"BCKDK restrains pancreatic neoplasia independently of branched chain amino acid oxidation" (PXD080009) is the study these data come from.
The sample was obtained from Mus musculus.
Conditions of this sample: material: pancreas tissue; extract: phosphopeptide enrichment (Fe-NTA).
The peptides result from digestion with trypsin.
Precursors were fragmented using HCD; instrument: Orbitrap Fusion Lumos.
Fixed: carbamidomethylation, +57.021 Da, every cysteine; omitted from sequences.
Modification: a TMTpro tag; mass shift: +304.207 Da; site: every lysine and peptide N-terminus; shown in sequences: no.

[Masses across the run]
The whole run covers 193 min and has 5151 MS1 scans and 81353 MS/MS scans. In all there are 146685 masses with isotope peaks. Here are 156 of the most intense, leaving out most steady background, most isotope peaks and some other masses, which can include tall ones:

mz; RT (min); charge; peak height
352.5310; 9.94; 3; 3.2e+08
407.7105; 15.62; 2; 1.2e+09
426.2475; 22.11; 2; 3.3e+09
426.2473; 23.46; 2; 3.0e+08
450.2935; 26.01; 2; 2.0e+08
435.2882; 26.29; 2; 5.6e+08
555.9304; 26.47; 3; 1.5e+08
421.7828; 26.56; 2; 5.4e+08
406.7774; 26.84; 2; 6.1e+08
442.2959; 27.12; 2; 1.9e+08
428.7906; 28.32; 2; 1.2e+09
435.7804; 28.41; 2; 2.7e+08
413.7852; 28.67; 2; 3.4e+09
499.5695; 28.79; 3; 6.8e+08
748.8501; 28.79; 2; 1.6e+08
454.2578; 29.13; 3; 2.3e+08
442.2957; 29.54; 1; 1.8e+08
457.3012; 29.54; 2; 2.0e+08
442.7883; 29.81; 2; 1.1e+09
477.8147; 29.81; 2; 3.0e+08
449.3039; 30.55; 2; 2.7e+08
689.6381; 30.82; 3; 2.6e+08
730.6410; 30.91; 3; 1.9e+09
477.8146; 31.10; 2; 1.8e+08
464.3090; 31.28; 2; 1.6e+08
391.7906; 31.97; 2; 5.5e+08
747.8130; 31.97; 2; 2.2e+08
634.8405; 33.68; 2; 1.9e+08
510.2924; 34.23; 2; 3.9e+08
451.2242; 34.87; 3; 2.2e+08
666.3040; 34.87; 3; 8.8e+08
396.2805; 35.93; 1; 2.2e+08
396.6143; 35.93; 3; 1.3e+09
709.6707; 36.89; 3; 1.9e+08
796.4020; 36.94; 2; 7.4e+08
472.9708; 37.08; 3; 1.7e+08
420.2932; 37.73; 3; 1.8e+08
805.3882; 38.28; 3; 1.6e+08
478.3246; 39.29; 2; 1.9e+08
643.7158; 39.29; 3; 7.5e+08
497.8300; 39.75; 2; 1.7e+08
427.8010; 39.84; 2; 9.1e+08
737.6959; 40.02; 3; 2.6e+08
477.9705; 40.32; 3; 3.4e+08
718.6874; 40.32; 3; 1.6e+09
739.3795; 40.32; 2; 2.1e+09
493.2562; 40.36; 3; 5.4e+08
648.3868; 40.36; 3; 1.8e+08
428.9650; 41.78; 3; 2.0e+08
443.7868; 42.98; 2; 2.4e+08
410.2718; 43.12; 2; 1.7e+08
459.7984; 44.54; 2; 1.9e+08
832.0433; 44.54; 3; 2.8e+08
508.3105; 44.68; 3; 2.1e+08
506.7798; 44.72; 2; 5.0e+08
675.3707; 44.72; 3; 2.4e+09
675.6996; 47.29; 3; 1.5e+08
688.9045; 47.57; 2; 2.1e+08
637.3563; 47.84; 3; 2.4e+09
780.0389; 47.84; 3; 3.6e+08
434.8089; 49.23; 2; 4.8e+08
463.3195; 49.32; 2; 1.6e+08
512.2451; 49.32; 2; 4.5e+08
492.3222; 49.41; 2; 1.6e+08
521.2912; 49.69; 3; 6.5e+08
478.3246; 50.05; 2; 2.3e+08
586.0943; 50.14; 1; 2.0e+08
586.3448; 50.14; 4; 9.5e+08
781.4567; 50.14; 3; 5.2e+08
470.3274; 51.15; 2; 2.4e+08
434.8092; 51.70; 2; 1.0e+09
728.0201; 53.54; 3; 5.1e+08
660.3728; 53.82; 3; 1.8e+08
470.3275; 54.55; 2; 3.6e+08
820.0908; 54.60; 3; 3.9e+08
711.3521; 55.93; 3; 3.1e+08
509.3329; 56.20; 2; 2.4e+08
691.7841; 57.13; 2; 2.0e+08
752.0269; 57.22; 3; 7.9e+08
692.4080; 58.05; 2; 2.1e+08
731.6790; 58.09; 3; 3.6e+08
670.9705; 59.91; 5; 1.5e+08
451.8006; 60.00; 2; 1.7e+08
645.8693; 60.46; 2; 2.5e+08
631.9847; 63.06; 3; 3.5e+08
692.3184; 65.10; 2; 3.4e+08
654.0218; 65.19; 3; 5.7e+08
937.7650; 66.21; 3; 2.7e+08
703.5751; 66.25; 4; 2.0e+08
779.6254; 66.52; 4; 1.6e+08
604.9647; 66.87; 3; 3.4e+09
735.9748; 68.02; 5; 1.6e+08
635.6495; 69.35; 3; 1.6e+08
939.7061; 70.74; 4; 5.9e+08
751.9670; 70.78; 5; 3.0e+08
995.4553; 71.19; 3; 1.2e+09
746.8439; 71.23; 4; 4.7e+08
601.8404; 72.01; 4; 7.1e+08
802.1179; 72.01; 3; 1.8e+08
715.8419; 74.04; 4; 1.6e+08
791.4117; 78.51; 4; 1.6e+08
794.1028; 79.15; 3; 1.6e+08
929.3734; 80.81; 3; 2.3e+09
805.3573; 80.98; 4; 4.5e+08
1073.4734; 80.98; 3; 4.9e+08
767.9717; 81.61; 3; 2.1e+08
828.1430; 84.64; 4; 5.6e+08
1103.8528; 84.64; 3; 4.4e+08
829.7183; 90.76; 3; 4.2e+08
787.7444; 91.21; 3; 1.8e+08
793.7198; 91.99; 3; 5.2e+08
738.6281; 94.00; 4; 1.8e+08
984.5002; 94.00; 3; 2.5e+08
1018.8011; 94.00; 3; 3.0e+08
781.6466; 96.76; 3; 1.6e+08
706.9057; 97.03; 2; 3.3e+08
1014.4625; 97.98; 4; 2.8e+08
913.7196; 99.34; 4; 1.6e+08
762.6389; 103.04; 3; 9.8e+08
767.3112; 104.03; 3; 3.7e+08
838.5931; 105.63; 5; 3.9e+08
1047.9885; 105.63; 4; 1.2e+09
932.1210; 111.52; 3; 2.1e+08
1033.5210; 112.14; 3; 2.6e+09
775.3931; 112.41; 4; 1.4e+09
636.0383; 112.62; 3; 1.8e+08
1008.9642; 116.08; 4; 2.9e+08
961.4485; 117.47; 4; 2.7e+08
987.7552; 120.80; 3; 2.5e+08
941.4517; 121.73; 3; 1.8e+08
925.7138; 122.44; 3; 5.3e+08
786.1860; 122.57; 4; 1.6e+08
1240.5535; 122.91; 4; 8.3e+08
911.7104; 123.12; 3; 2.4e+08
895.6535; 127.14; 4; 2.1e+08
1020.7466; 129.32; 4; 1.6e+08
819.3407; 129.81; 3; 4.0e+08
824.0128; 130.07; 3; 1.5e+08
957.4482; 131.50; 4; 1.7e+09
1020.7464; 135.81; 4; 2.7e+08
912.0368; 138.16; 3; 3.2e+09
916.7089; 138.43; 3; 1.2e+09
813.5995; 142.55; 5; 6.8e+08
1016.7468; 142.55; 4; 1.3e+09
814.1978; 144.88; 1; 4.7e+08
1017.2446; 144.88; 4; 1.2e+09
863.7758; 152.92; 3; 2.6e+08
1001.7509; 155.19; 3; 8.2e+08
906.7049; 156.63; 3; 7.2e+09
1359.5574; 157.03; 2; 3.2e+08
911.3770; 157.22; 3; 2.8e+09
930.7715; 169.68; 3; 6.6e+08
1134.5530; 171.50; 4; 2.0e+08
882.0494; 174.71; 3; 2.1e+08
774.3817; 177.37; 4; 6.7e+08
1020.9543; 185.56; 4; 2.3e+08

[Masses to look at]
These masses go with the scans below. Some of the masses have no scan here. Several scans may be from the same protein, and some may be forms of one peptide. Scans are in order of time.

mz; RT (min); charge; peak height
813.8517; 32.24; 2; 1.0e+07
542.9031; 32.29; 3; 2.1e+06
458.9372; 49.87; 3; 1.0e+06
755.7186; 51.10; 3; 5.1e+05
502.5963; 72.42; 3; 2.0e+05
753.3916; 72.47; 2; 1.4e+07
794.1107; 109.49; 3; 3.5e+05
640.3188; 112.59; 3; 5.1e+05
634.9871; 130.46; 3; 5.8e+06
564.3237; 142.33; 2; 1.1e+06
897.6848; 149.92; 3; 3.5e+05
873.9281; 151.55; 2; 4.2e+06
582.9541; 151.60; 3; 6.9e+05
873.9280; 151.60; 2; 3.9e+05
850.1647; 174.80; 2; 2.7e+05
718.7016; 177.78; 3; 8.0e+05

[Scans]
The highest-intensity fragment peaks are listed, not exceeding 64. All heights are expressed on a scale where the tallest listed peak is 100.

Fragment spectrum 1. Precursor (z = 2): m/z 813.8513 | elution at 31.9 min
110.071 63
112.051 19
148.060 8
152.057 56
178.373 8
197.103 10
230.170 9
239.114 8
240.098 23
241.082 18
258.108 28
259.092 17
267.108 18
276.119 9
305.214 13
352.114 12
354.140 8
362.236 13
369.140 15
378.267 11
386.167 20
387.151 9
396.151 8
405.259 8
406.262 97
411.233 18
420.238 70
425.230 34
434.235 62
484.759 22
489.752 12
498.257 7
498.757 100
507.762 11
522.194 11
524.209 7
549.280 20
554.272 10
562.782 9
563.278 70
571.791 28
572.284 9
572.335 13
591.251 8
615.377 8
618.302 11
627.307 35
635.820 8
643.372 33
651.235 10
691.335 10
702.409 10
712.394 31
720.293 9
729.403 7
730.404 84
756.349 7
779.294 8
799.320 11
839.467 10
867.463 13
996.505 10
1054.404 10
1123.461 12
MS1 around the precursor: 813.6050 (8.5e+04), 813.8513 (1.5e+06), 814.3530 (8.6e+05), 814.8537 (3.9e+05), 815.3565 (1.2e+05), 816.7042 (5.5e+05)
Assignments:
y1: 148.060
y2: 276.119
y6: 799.320
b1: 406.262
y2-H2O: 258.108
y2-NH3: 259.092
y3-H2O: 386.167
y3-NH3: 387.151
y10-H3PO4: 1123.461
b3-H3PO4: 572.335
b4-H3PO4: 643.372
b5-H3PO4: 730.404
b6-H3PO4: 867.463
b6-H3PO4²⁺: 434.235
b7-H3PO4: 996.505
b7-H3PO4²⁺: 498.757
b8-H3PO4²⁺: 563.278
b9-H3PO4²⁺: 627.307
b10-H3PO4²⁺: 691.335
a1: 378.267
int(HE-CO): 239.114
int(HE): 267.108
int(SHE): 354.140
int(HEE): 396.151
int(HEEQ): 524.209
imm H: 110.071
whole tag: 305.214
Candidates:
- TPS(ph)ASHEEQQE (prob. 85%)
- TPSAS(ph)HEEQQE (prob. 15%)

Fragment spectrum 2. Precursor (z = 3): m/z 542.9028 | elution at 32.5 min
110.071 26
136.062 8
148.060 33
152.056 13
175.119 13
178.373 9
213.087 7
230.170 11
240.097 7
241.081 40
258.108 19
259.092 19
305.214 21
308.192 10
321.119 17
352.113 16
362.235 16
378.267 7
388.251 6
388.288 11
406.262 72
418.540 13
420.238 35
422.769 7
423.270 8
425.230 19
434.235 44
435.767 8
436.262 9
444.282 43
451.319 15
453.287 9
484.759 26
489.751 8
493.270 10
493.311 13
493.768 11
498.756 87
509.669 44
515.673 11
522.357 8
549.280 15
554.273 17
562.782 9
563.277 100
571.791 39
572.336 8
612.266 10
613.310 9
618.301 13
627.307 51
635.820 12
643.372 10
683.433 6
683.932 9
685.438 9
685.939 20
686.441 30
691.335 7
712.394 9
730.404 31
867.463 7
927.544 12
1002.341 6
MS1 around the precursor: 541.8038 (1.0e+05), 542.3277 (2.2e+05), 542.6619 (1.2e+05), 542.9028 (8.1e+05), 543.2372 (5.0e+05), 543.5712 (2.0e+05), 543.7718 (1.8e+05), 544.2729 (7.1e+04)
Assignments:
y1: 148.060
b1: 406.262
b8²⁺: 612.266
y2-H2O: 258.108
y2-NH3: 259.092
b3-H2O: 572.336
b4-H2O: 643.372
b5-H3PO4: 730.404
b6-H3PO4: 867.463
b6-H3PO4²⁺: 434.235
b7-H3PO4²⁺: 498.756
b8-H3PO4²⁺: 563.277
b9-H3PO4²⁺: 627.307
b10-H3PO4²⁺: 691.335
a1: 378.267
imm H: 110.071
whole tag: 305.214
Candidates:
- TPSAS(ph)HEEQQE (prob. 50%)
- TPS(ph)ASHEEQQE (prob. 45%)

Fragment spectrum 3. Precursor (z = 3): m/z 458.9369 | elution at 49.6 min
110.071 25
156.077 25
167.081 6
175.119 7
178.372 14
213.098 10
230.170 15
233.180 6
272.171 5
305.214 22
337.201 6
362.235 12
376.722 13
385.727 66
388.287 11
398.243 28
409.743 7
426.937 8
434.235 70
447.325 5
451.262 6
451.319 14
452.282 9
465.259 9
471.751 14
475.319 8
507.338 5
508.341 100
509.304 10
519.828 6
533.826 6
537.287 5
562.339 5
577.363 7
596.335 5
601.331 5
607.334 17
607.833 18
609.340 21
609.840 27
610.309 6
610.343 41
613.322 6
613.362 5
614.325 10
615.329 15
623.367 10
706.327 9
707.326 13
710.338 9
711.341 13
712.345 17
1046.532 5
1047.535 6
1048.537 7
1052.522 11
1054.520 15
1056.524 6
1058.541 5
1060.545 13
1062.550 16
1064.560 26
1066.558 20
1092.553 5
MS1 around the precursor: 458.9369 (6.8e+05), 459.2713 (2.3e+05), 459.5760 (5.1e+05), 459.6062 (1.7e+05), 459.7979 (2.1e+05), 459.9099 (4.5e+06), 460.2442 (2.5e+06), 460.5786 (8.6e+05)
Assignments:
y1: 451.319
y2: 508.341
y3: 623.367
b1: 452.282
b2: 509.304
b3: 596.335
b4²⁺: 376.722
b5²⁺: 434.235
whole tag: 305.214
Candidates:
- FGSRN(deam)GK (prob. 99%)

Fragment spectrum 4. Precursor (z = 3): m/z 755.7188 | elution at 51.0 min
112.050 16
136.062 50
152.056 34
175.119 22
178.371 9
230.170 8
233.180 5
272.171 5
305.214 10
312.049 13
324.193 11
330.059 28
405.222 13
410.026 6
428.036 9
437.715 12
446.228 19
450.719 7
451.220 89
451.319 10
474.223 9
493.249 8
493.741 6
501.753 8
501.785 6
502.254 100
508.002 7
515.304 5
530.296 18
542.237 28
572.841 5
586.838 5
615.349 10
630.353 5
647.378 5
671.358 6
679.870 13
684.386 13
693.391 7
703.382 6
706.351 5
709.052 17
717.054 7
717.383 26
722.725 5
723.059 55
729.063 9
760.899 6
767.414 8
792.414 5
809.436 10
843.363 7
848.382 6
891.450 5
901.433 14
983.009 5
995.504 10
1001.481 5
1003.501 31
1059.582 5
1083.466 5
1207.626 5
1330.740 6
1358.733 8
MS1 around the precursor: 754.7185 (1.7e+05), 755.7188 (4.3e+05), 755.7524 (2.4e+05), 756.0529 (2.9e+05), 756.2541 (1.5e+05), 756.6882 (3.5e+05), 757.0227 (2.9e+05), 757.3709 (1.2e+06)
Assignments:
y1: 175.119
y4: 515.304
b3: 647.378
b3²⁺: 324.193
b6²⁺: 501.785
b7: 1059.582
b7²⁺: 530.296
b8²⁺: 586.838
b9²⁺: 615.349
b10: 1358.733
b10²⁺: 679.870
y7-H3PO4: 809.436
y7-H3PO4²⁺: 405.222
y9-H3PO4: 995.504
y14-H3PO4²⁺: 760.899
b3-NH3: 630.353
b10-NH3²⁺: 671.358
a10: 1330.740
precursor-H3PO4³⁺: 723.059
whole tag: 305.214
Candidates:
- RADLNQGIGEPQS(ph)PSRR (prob. 80%)
- RADLNQGIGEPQSPS(ph)RR (prob. 20%)

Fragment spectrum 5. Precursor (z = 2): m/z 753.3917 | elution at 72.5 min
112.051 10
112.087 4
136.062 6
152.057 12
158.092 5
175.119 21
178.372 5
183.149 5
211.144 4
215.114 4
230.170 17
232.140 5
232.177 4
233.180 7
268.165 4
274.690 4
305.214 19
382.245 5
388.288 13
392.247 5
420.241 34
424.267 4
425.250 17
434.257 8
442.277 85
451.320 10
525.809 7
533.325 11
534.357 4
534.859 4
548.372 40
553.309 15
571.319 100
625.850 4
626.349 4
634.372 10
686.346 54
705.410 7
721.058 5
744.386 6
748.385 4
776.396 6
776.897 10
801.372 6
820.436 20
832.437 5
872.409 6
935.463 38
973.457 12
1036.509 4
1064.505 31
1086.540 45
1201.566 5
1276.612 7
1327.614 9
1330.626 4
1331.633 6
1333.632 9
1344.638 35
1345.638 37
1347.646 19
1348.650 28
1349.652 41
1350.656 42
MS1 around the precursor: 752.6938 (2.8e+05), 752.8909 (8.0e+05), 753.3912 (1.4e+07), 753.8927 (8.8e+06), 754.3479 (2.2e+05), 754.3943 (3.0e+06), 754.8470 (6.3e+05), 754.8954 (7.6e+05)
Assignments:
y1: 175.119
y2: 232.140
y4: 442.277
y5: 571.319
y6: 686.346
y7: 801.372
y8: 872.409
y9: 973.457
y10: 1086.540
b1: 420.241
b2: 533.325
b3: 634.372
b4: 705.410
b5: 820.436
b6: 935.463
b7: 1064.505
y1-NH3: 158.092
y2-NH3: 215.114
y4-H2O: 424.267
y4-NH3: 425.250
y5-H2O: 553.309
a1: 392.247
a7: 1036.509
precursor-H2O²⁺: 744.386
int(PL-CO): 183.149
int(PL): 211.144
int(PLG): 268.165
imm R-NH3: 112.087
whole tag: 305.214
Candidates:
- DITADDEPLGR (prob. 99%)

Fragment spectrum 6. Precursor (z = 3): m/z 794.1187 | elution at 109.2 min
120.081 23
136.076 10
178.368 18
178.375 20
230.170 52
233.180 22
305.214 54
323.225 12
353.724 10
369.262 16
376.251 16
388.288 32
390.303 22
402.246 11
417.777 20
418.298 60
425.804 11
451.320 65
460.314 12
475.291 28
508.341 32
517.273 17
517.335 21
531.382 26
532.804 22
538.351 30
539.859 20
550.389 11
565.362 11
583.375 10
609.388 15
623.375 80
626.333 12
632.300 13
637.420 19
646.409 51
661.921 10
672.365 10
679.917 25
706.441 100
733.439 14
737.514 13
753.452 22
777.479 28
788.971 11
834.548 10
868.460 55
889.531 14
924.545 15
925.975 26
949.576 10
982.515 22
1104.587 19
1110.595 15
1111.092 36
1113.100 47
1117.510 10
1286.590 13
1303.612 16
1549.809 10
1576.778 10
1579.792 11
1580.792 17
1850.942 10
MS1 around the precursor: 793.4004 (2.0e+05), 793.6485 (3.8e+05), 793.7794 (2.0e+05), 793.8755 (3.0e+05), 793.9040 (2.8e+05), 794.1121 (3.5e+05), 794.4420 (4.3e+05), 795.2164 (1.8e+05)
Assignments:
y1: 451.320
y2: 508.341
y3: 609.388
y4: 706.441
y4²⁺: 353.724
y5: 777.479
y6: 924.545
b1: 737.514
b1²⁺: 369.262
b2²⁺: 425.804
b6²⁺: 672.365
b3-H3PO4²⁺: 460.314
b4-H3PO4²⁺: 517.335
b6-H3PO4²⁺: 623.375
b7-H3PO4²⁺: 679.917
b8-H3PO4²⁺: 753.452
b9-H3PO4²⁺: 788.971
imm F: 120.081
whole tag: 305.214
Candidates:
- KLS(ph)NPDIFAPTGK (prob. 99%)

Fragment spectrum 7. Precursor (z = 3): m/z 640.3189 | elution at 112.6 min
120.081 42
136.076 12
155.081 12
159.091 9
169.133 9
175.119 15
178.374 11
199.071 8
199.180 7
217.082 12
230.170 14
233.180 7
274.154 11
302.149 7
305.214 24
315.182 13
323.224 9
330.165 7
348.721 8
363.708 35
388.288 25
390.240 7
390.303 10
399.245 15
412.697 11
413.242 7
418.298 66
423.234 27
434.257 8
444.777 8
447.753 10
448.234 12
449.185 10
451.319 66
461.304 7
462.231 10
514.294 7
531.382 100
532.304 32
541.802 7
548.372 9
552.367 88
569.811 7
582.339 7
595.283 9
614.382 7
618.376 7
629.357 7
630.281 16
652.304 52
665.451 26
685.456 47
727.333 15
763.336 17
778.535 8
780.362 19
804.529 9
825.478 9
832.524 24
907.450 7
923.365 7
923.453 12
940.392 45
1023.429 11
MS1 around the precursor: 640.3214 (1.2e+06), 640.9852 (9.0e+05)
Assignments:
y1: 175.119
y3: 423.234
y5: 595.283
y6: 652.304
y7: 780.362
y8: 940.392
b1: 418.298
b2: 531.382
b4: 685.456
b5: 832.524
y7-NH3: 763.336
y8-NH3: 923.365
y9-CH4SO: 1023.429
a1: 390.303
a5: 804.529
int(PG): 155.081
int(PGF): 302.149
int(PGFM(ox)): 449.185
imm F: 120.081
whole tag: 305.214
Candidates:
- IIPGFM(ox)CQGGDFTR (prob. 99%)

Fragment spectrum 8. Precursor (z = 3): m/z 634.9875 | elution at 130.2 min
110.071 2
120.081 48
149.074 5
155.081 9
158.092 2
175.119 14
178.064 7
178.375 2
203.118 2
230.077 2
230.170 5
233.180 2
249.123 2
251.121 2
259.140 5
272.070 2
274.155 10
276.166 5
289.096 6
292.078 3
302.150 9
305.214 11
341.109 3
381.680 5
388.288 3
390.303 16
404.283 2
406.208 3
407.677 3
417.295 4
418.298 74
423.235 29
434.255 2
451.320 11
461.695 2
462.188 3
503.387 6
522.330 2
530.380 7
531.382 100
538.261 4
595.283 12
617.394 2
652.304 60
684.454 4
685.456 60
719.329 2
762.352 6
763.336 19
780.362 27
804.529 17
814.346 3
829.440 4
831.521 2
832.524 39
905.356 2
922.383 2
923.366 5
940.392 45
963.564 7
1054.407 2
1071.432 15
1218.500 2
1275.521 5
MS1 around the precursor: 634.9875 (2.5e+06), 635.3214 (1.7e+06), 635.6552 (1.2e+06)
Compared with scan 7, the neutral mass is about 15.99 Da lighter. The peaks in common include that scan's b4, b5, y1, y3, y5, y6, y7 and y8.
Assignments:
y1: 175.119
y2: 276.166
y3: 423.235
y4: 538.261
y5: 595.283
y6: 652.304
y7: 780.362
y8: 940.392
y9: 1071.432
y10: 1218.500
y11: 1275.521
b1: 418.298
b2: 531.382
b4: 685.456
b5: 832.524
b6: 963.564
y1-NH3: 158.092
y2-NH3: 259.140
y3-NH3: 406.208
y3-H2O²⁺: 203.118
y7-H2O: 762.352
y7-NH3: 763.336
y7-H2O²⁺: 381.680
y8-H2O: 922.383
y8-NH3: 923.366
y8-H2O²⁺: 461.695
y8-NH3²⁺: 462.188
y9-NH3: 1054.407
a1: 390.303
a2: 503.387
a5: 804.529
int(PG): 155.081
int(GGD): 230.077
int(FT): 249.123
int(CQ): 289.096
int(MC): 292.078
int(PGF): 302.150
imm F: 120.081
whole tag: 305.214
Candidates:
- IIPGFMCQGGDFTR (prob. 99%)

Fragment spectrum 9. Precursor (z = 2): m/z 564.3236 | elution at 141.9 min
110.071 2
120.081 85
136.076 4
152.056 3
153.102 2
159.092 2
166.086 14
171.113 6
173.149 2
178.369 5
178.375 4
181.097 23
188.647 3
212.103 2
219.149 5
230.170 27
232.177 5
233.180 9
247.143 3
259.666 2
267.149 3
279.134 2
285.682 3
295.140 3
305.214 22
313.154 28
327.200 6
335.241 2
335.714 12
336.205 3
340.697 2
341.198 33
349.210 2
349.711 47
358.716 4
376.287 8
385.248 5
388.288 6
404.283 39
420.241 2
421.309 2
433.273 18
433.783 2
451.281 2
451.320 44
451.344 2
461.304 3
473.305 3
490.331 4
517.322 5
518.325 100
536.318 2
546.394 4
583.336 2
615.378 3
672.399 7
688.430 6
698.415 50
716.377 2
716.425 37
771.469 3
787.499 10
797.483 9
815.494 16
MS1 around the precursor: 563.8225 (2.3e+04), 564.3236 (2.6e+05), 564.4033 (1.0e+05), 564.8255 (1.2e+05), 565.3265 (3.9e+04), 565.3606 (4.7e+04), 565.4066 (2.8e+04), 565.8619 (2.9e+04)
Assignments:
y1: 166.086
y2: 313.154
b1: 404.283
b2: 518.325
b3: 615.378
b4: 716.425
b5: 815.494
b4-H2O: 698.415
b5-H2O: 797.483
a1: 376.287
a2: 490.331
a4: 688.430
a5: 787.499
int(NP): 212.103
int(VF-CO): 219.149
int(VF): 247.143
imm F: 120.081
whole tag: 305.214
Candidates:
- VNPTVFF (prob. 99%)

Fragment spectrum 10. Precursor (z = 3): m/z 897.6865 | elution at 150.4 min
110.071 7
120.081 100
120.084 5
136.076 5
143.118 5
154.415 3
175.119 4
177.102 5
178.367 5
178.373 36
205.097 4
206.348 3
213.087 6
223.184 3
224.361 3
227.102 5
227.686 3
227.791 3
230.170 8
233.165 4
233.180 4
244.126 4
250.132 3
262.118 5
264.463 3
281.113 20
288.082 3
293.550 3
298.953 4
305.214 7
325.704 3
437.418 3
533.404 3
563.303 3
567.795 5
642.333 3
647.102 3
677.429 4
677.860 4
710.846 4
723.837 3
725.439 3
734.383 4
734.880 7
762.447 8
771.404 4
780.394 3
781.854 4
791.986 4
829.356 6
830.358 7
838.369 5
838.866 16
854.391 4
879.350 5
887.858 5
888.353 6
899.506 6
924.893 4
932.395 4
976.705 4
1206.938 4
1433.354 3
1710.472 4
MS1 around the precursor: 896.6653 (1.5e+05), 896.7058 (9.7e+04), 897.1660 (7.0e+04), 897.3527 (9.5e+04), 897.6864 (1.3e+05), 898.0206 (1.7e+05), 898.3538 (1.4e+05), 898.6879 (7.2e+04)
Assignments: -
Candidates: not identified

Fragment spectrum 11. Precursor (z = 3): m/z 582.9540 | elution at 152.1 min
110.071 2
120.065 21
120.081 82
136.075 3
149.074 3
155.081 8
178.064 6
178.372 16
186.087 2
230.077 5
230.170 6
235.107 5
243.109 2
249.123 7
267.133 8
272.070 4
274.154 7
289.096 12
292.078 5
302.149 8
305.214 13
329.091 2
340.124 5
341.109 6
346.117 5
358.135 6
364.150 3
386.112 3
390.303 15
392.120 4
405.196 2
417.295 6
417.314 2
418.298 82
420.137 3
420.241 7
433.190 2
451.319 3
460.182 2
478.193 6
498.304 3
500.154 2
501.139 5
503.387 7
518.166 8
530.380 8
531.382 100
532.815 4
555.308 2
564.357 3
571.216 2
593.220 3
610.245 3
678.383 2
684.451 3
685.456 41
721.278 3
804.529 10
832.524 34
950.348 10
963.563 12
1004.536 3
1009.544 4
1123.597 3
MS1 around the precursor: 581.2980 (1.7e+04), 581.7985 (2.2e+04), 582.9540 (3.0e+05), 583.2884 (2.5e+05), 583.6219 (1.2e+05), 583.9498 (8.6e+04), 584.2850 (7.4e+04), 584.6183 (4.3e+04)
Relative to scan 8, this peptide measures about 156.10 Da lighter. The peaks in common include scan 8's b1, b2, b4, b5 and b6. Shifted by that mass: scan 8's y2 to 120.065 (y1 here), y3 to 267.133 (y2 here).
Assignments:
y1: 120.065
y2: 267.133
b1: 418.298
b2: 531.382
b4: 685.456
b5: 832.524
b6: 963.563
b7: 1123.597
y2-H2O: 249.123
y3-H2O: 364.150
y5-H2O: 478.193
a1: 390.303
a2: 503.387
a5: 804.529
int(PG): 155.081
int(QG): 186.087
int(GGD): 230.077
int(QGG): 243.109
int(CQ): 289.096
int(MC): 292.078
int(PGF): 302.149
int(CQG): 346.117
int(QGGD): 358.135
int(MCQ): 420.137
int(PGFM): 433.190
int(PGFMC): 593.220
int(PGFMCQ): 721.278
imm F: 120.081
whole tag: 305.214
Candidates:
- IIPGFMCQGGDFT (prob. 99%)

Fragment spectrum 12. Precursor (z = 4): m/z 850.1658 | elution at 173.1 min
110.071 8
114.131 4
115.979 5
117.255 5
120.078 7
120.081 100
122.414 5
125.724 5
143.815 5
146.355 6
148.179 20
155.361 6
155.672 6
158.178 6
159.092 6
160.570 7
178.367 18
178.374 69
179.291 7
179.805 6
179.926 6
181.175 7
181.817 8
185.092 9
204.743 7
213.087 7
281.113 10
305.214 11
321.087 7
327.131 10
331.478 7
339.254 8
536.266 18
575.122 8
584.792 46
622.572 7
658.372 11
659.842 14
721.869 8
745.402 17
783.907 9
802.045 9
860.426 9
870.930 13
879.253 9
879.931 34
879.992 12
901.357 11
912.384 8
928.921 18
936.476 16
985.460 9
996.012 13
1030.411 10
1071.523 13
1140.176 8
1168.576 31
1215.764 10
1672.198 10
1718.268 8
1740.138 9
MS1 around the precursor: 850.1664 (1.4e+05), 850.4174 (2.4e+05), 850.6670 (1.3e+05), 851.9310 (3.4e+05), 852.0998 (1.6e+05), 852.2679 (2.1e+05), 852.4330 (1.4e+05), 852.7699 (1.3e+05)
Assignments:
y5: 658.372
y6: 745.402
y7: 860.426
y9: 1071.523
y9²⁺: 536.266
y10: 1168.576
y10²⁺: 584.792
b13²⁺: 928.921
b14²⁺: 985.460
b9-H3PO4²⁺: 659.842
b13-H3PO4²⁺: 879.931
b14-H3PO4²⁺: 936.476
int(SP): 185.092
int(DP): 213.087
int(PND): 327.131
imm F: 120.081
imm W: 159.092
whole tag: 305.214
Candidates:
- TS(ph)SWGELRDPVEDLFLPPNDSPCLIR (prob. 40%)
- TSS(ph)WGELRDPVEDLFLPPNDSPCLIR (prob. 30%)
- T(ph)SSWGELRDPVEDLFLPPNDSPCLIR (prob. 20%)

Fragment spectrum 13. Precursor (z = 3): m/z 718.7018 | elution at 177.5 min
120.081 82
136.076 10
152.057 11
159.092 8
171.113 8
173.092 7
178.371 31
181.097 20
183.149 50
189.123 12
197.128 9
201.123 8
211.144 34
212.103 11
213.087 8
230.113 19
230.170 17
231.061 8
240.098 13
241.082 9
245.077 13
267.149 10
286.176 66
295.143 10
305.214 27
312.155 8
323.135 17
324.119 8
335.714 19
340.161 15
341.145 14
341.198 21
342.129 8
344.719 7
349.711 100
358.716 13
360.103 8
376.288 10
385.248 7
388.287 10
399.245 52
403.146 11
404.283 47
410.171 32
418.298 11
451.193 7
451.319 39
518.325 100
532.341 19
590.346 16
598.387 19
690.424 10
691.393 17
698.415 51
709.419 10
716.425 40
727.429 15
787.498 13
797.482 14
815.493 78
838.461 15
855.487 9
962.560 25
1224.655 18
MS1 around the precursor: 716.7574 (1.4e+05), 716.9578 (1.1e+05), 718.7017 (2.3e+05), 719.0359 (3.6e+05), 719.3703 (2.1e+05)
Against scan 9, this peptide measures about 1026.45 Da heavier. The peaks in common include that scan's b1, b2, b4 and b5.
Assignments:
y2: 189.123
y3: 286.176
b1: 404.283
b2: 518.325
b4: 716.425
b5: 815.493
b6: 962.560
b8: 1224.655
y2-H2O: 171.113
b4-H2O: 698.415
b5-H2O: 797.482
a1: 376.288
a5: 787.498
int(DEP-H2O): 324.119
int(DEP): 342.129
int(DDE): 360.103
int(TADD): 403.146
int(FFD): 410.171
imm F: 120.081
whole tag: 305.214
Candidates:
- VNPTVFFDITADDEPLG (prob. 99%)

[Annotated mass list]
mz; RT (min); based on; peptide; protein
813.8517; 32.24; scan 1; TPS(ph)ASHEEQQE (site uncertain); Sgta
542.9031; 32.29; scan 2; TPSAS(ph)HEEQQE (site uncertain); Sgta
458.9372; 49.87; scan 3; FGSRN(deam)GK; Ppia
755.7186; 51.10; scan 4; RADLNQGIGEPQS(ph)PSRR (site uncertain); Efhd2
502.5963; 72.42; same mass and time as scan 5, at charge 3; DITADDEPLGR; Ppia
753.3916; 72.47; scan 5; DITADDEPLGR; Ppia
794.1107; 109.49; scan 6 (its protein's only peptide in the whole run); KLS(ph)NPDIFAPTGK; Mast2 (rests on one peptide)
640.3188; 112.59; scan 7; IIPGFM(ox)CQGGDFTR; Ppia
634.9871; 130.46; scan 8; IIPGFMCQGGDFTR; Ppia
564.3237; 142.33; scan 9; VNPTVFF; Ppia
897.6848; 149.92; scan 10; no label; -
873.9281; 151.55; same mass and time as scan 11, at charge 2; IIPGFMCQGGDFT; Ppia
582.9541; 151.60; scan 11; IIPGFMCQGGDFT; Ppia
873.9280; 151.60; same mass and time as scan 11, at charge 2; IIPGFMCQGGDFT; Ppia
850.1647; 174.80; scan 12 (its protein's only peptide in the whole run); TS(ph)SWGELRDPVEDLFLPPNDSPCLIR (site uncertain); Sowahb (rests on one peptide)
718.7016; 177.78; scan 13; VNPTVFFDITADDEPLG; Ppia

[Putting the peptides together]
- Scans 3, 5, 7, 8, 9, 11 and 13: 6 peptides of Peptidyl-prolyl cis-trans isomerase A (Ppia, P17742). These scans cover residues 2-19, 56-69 and 145-151 of its 164 residues.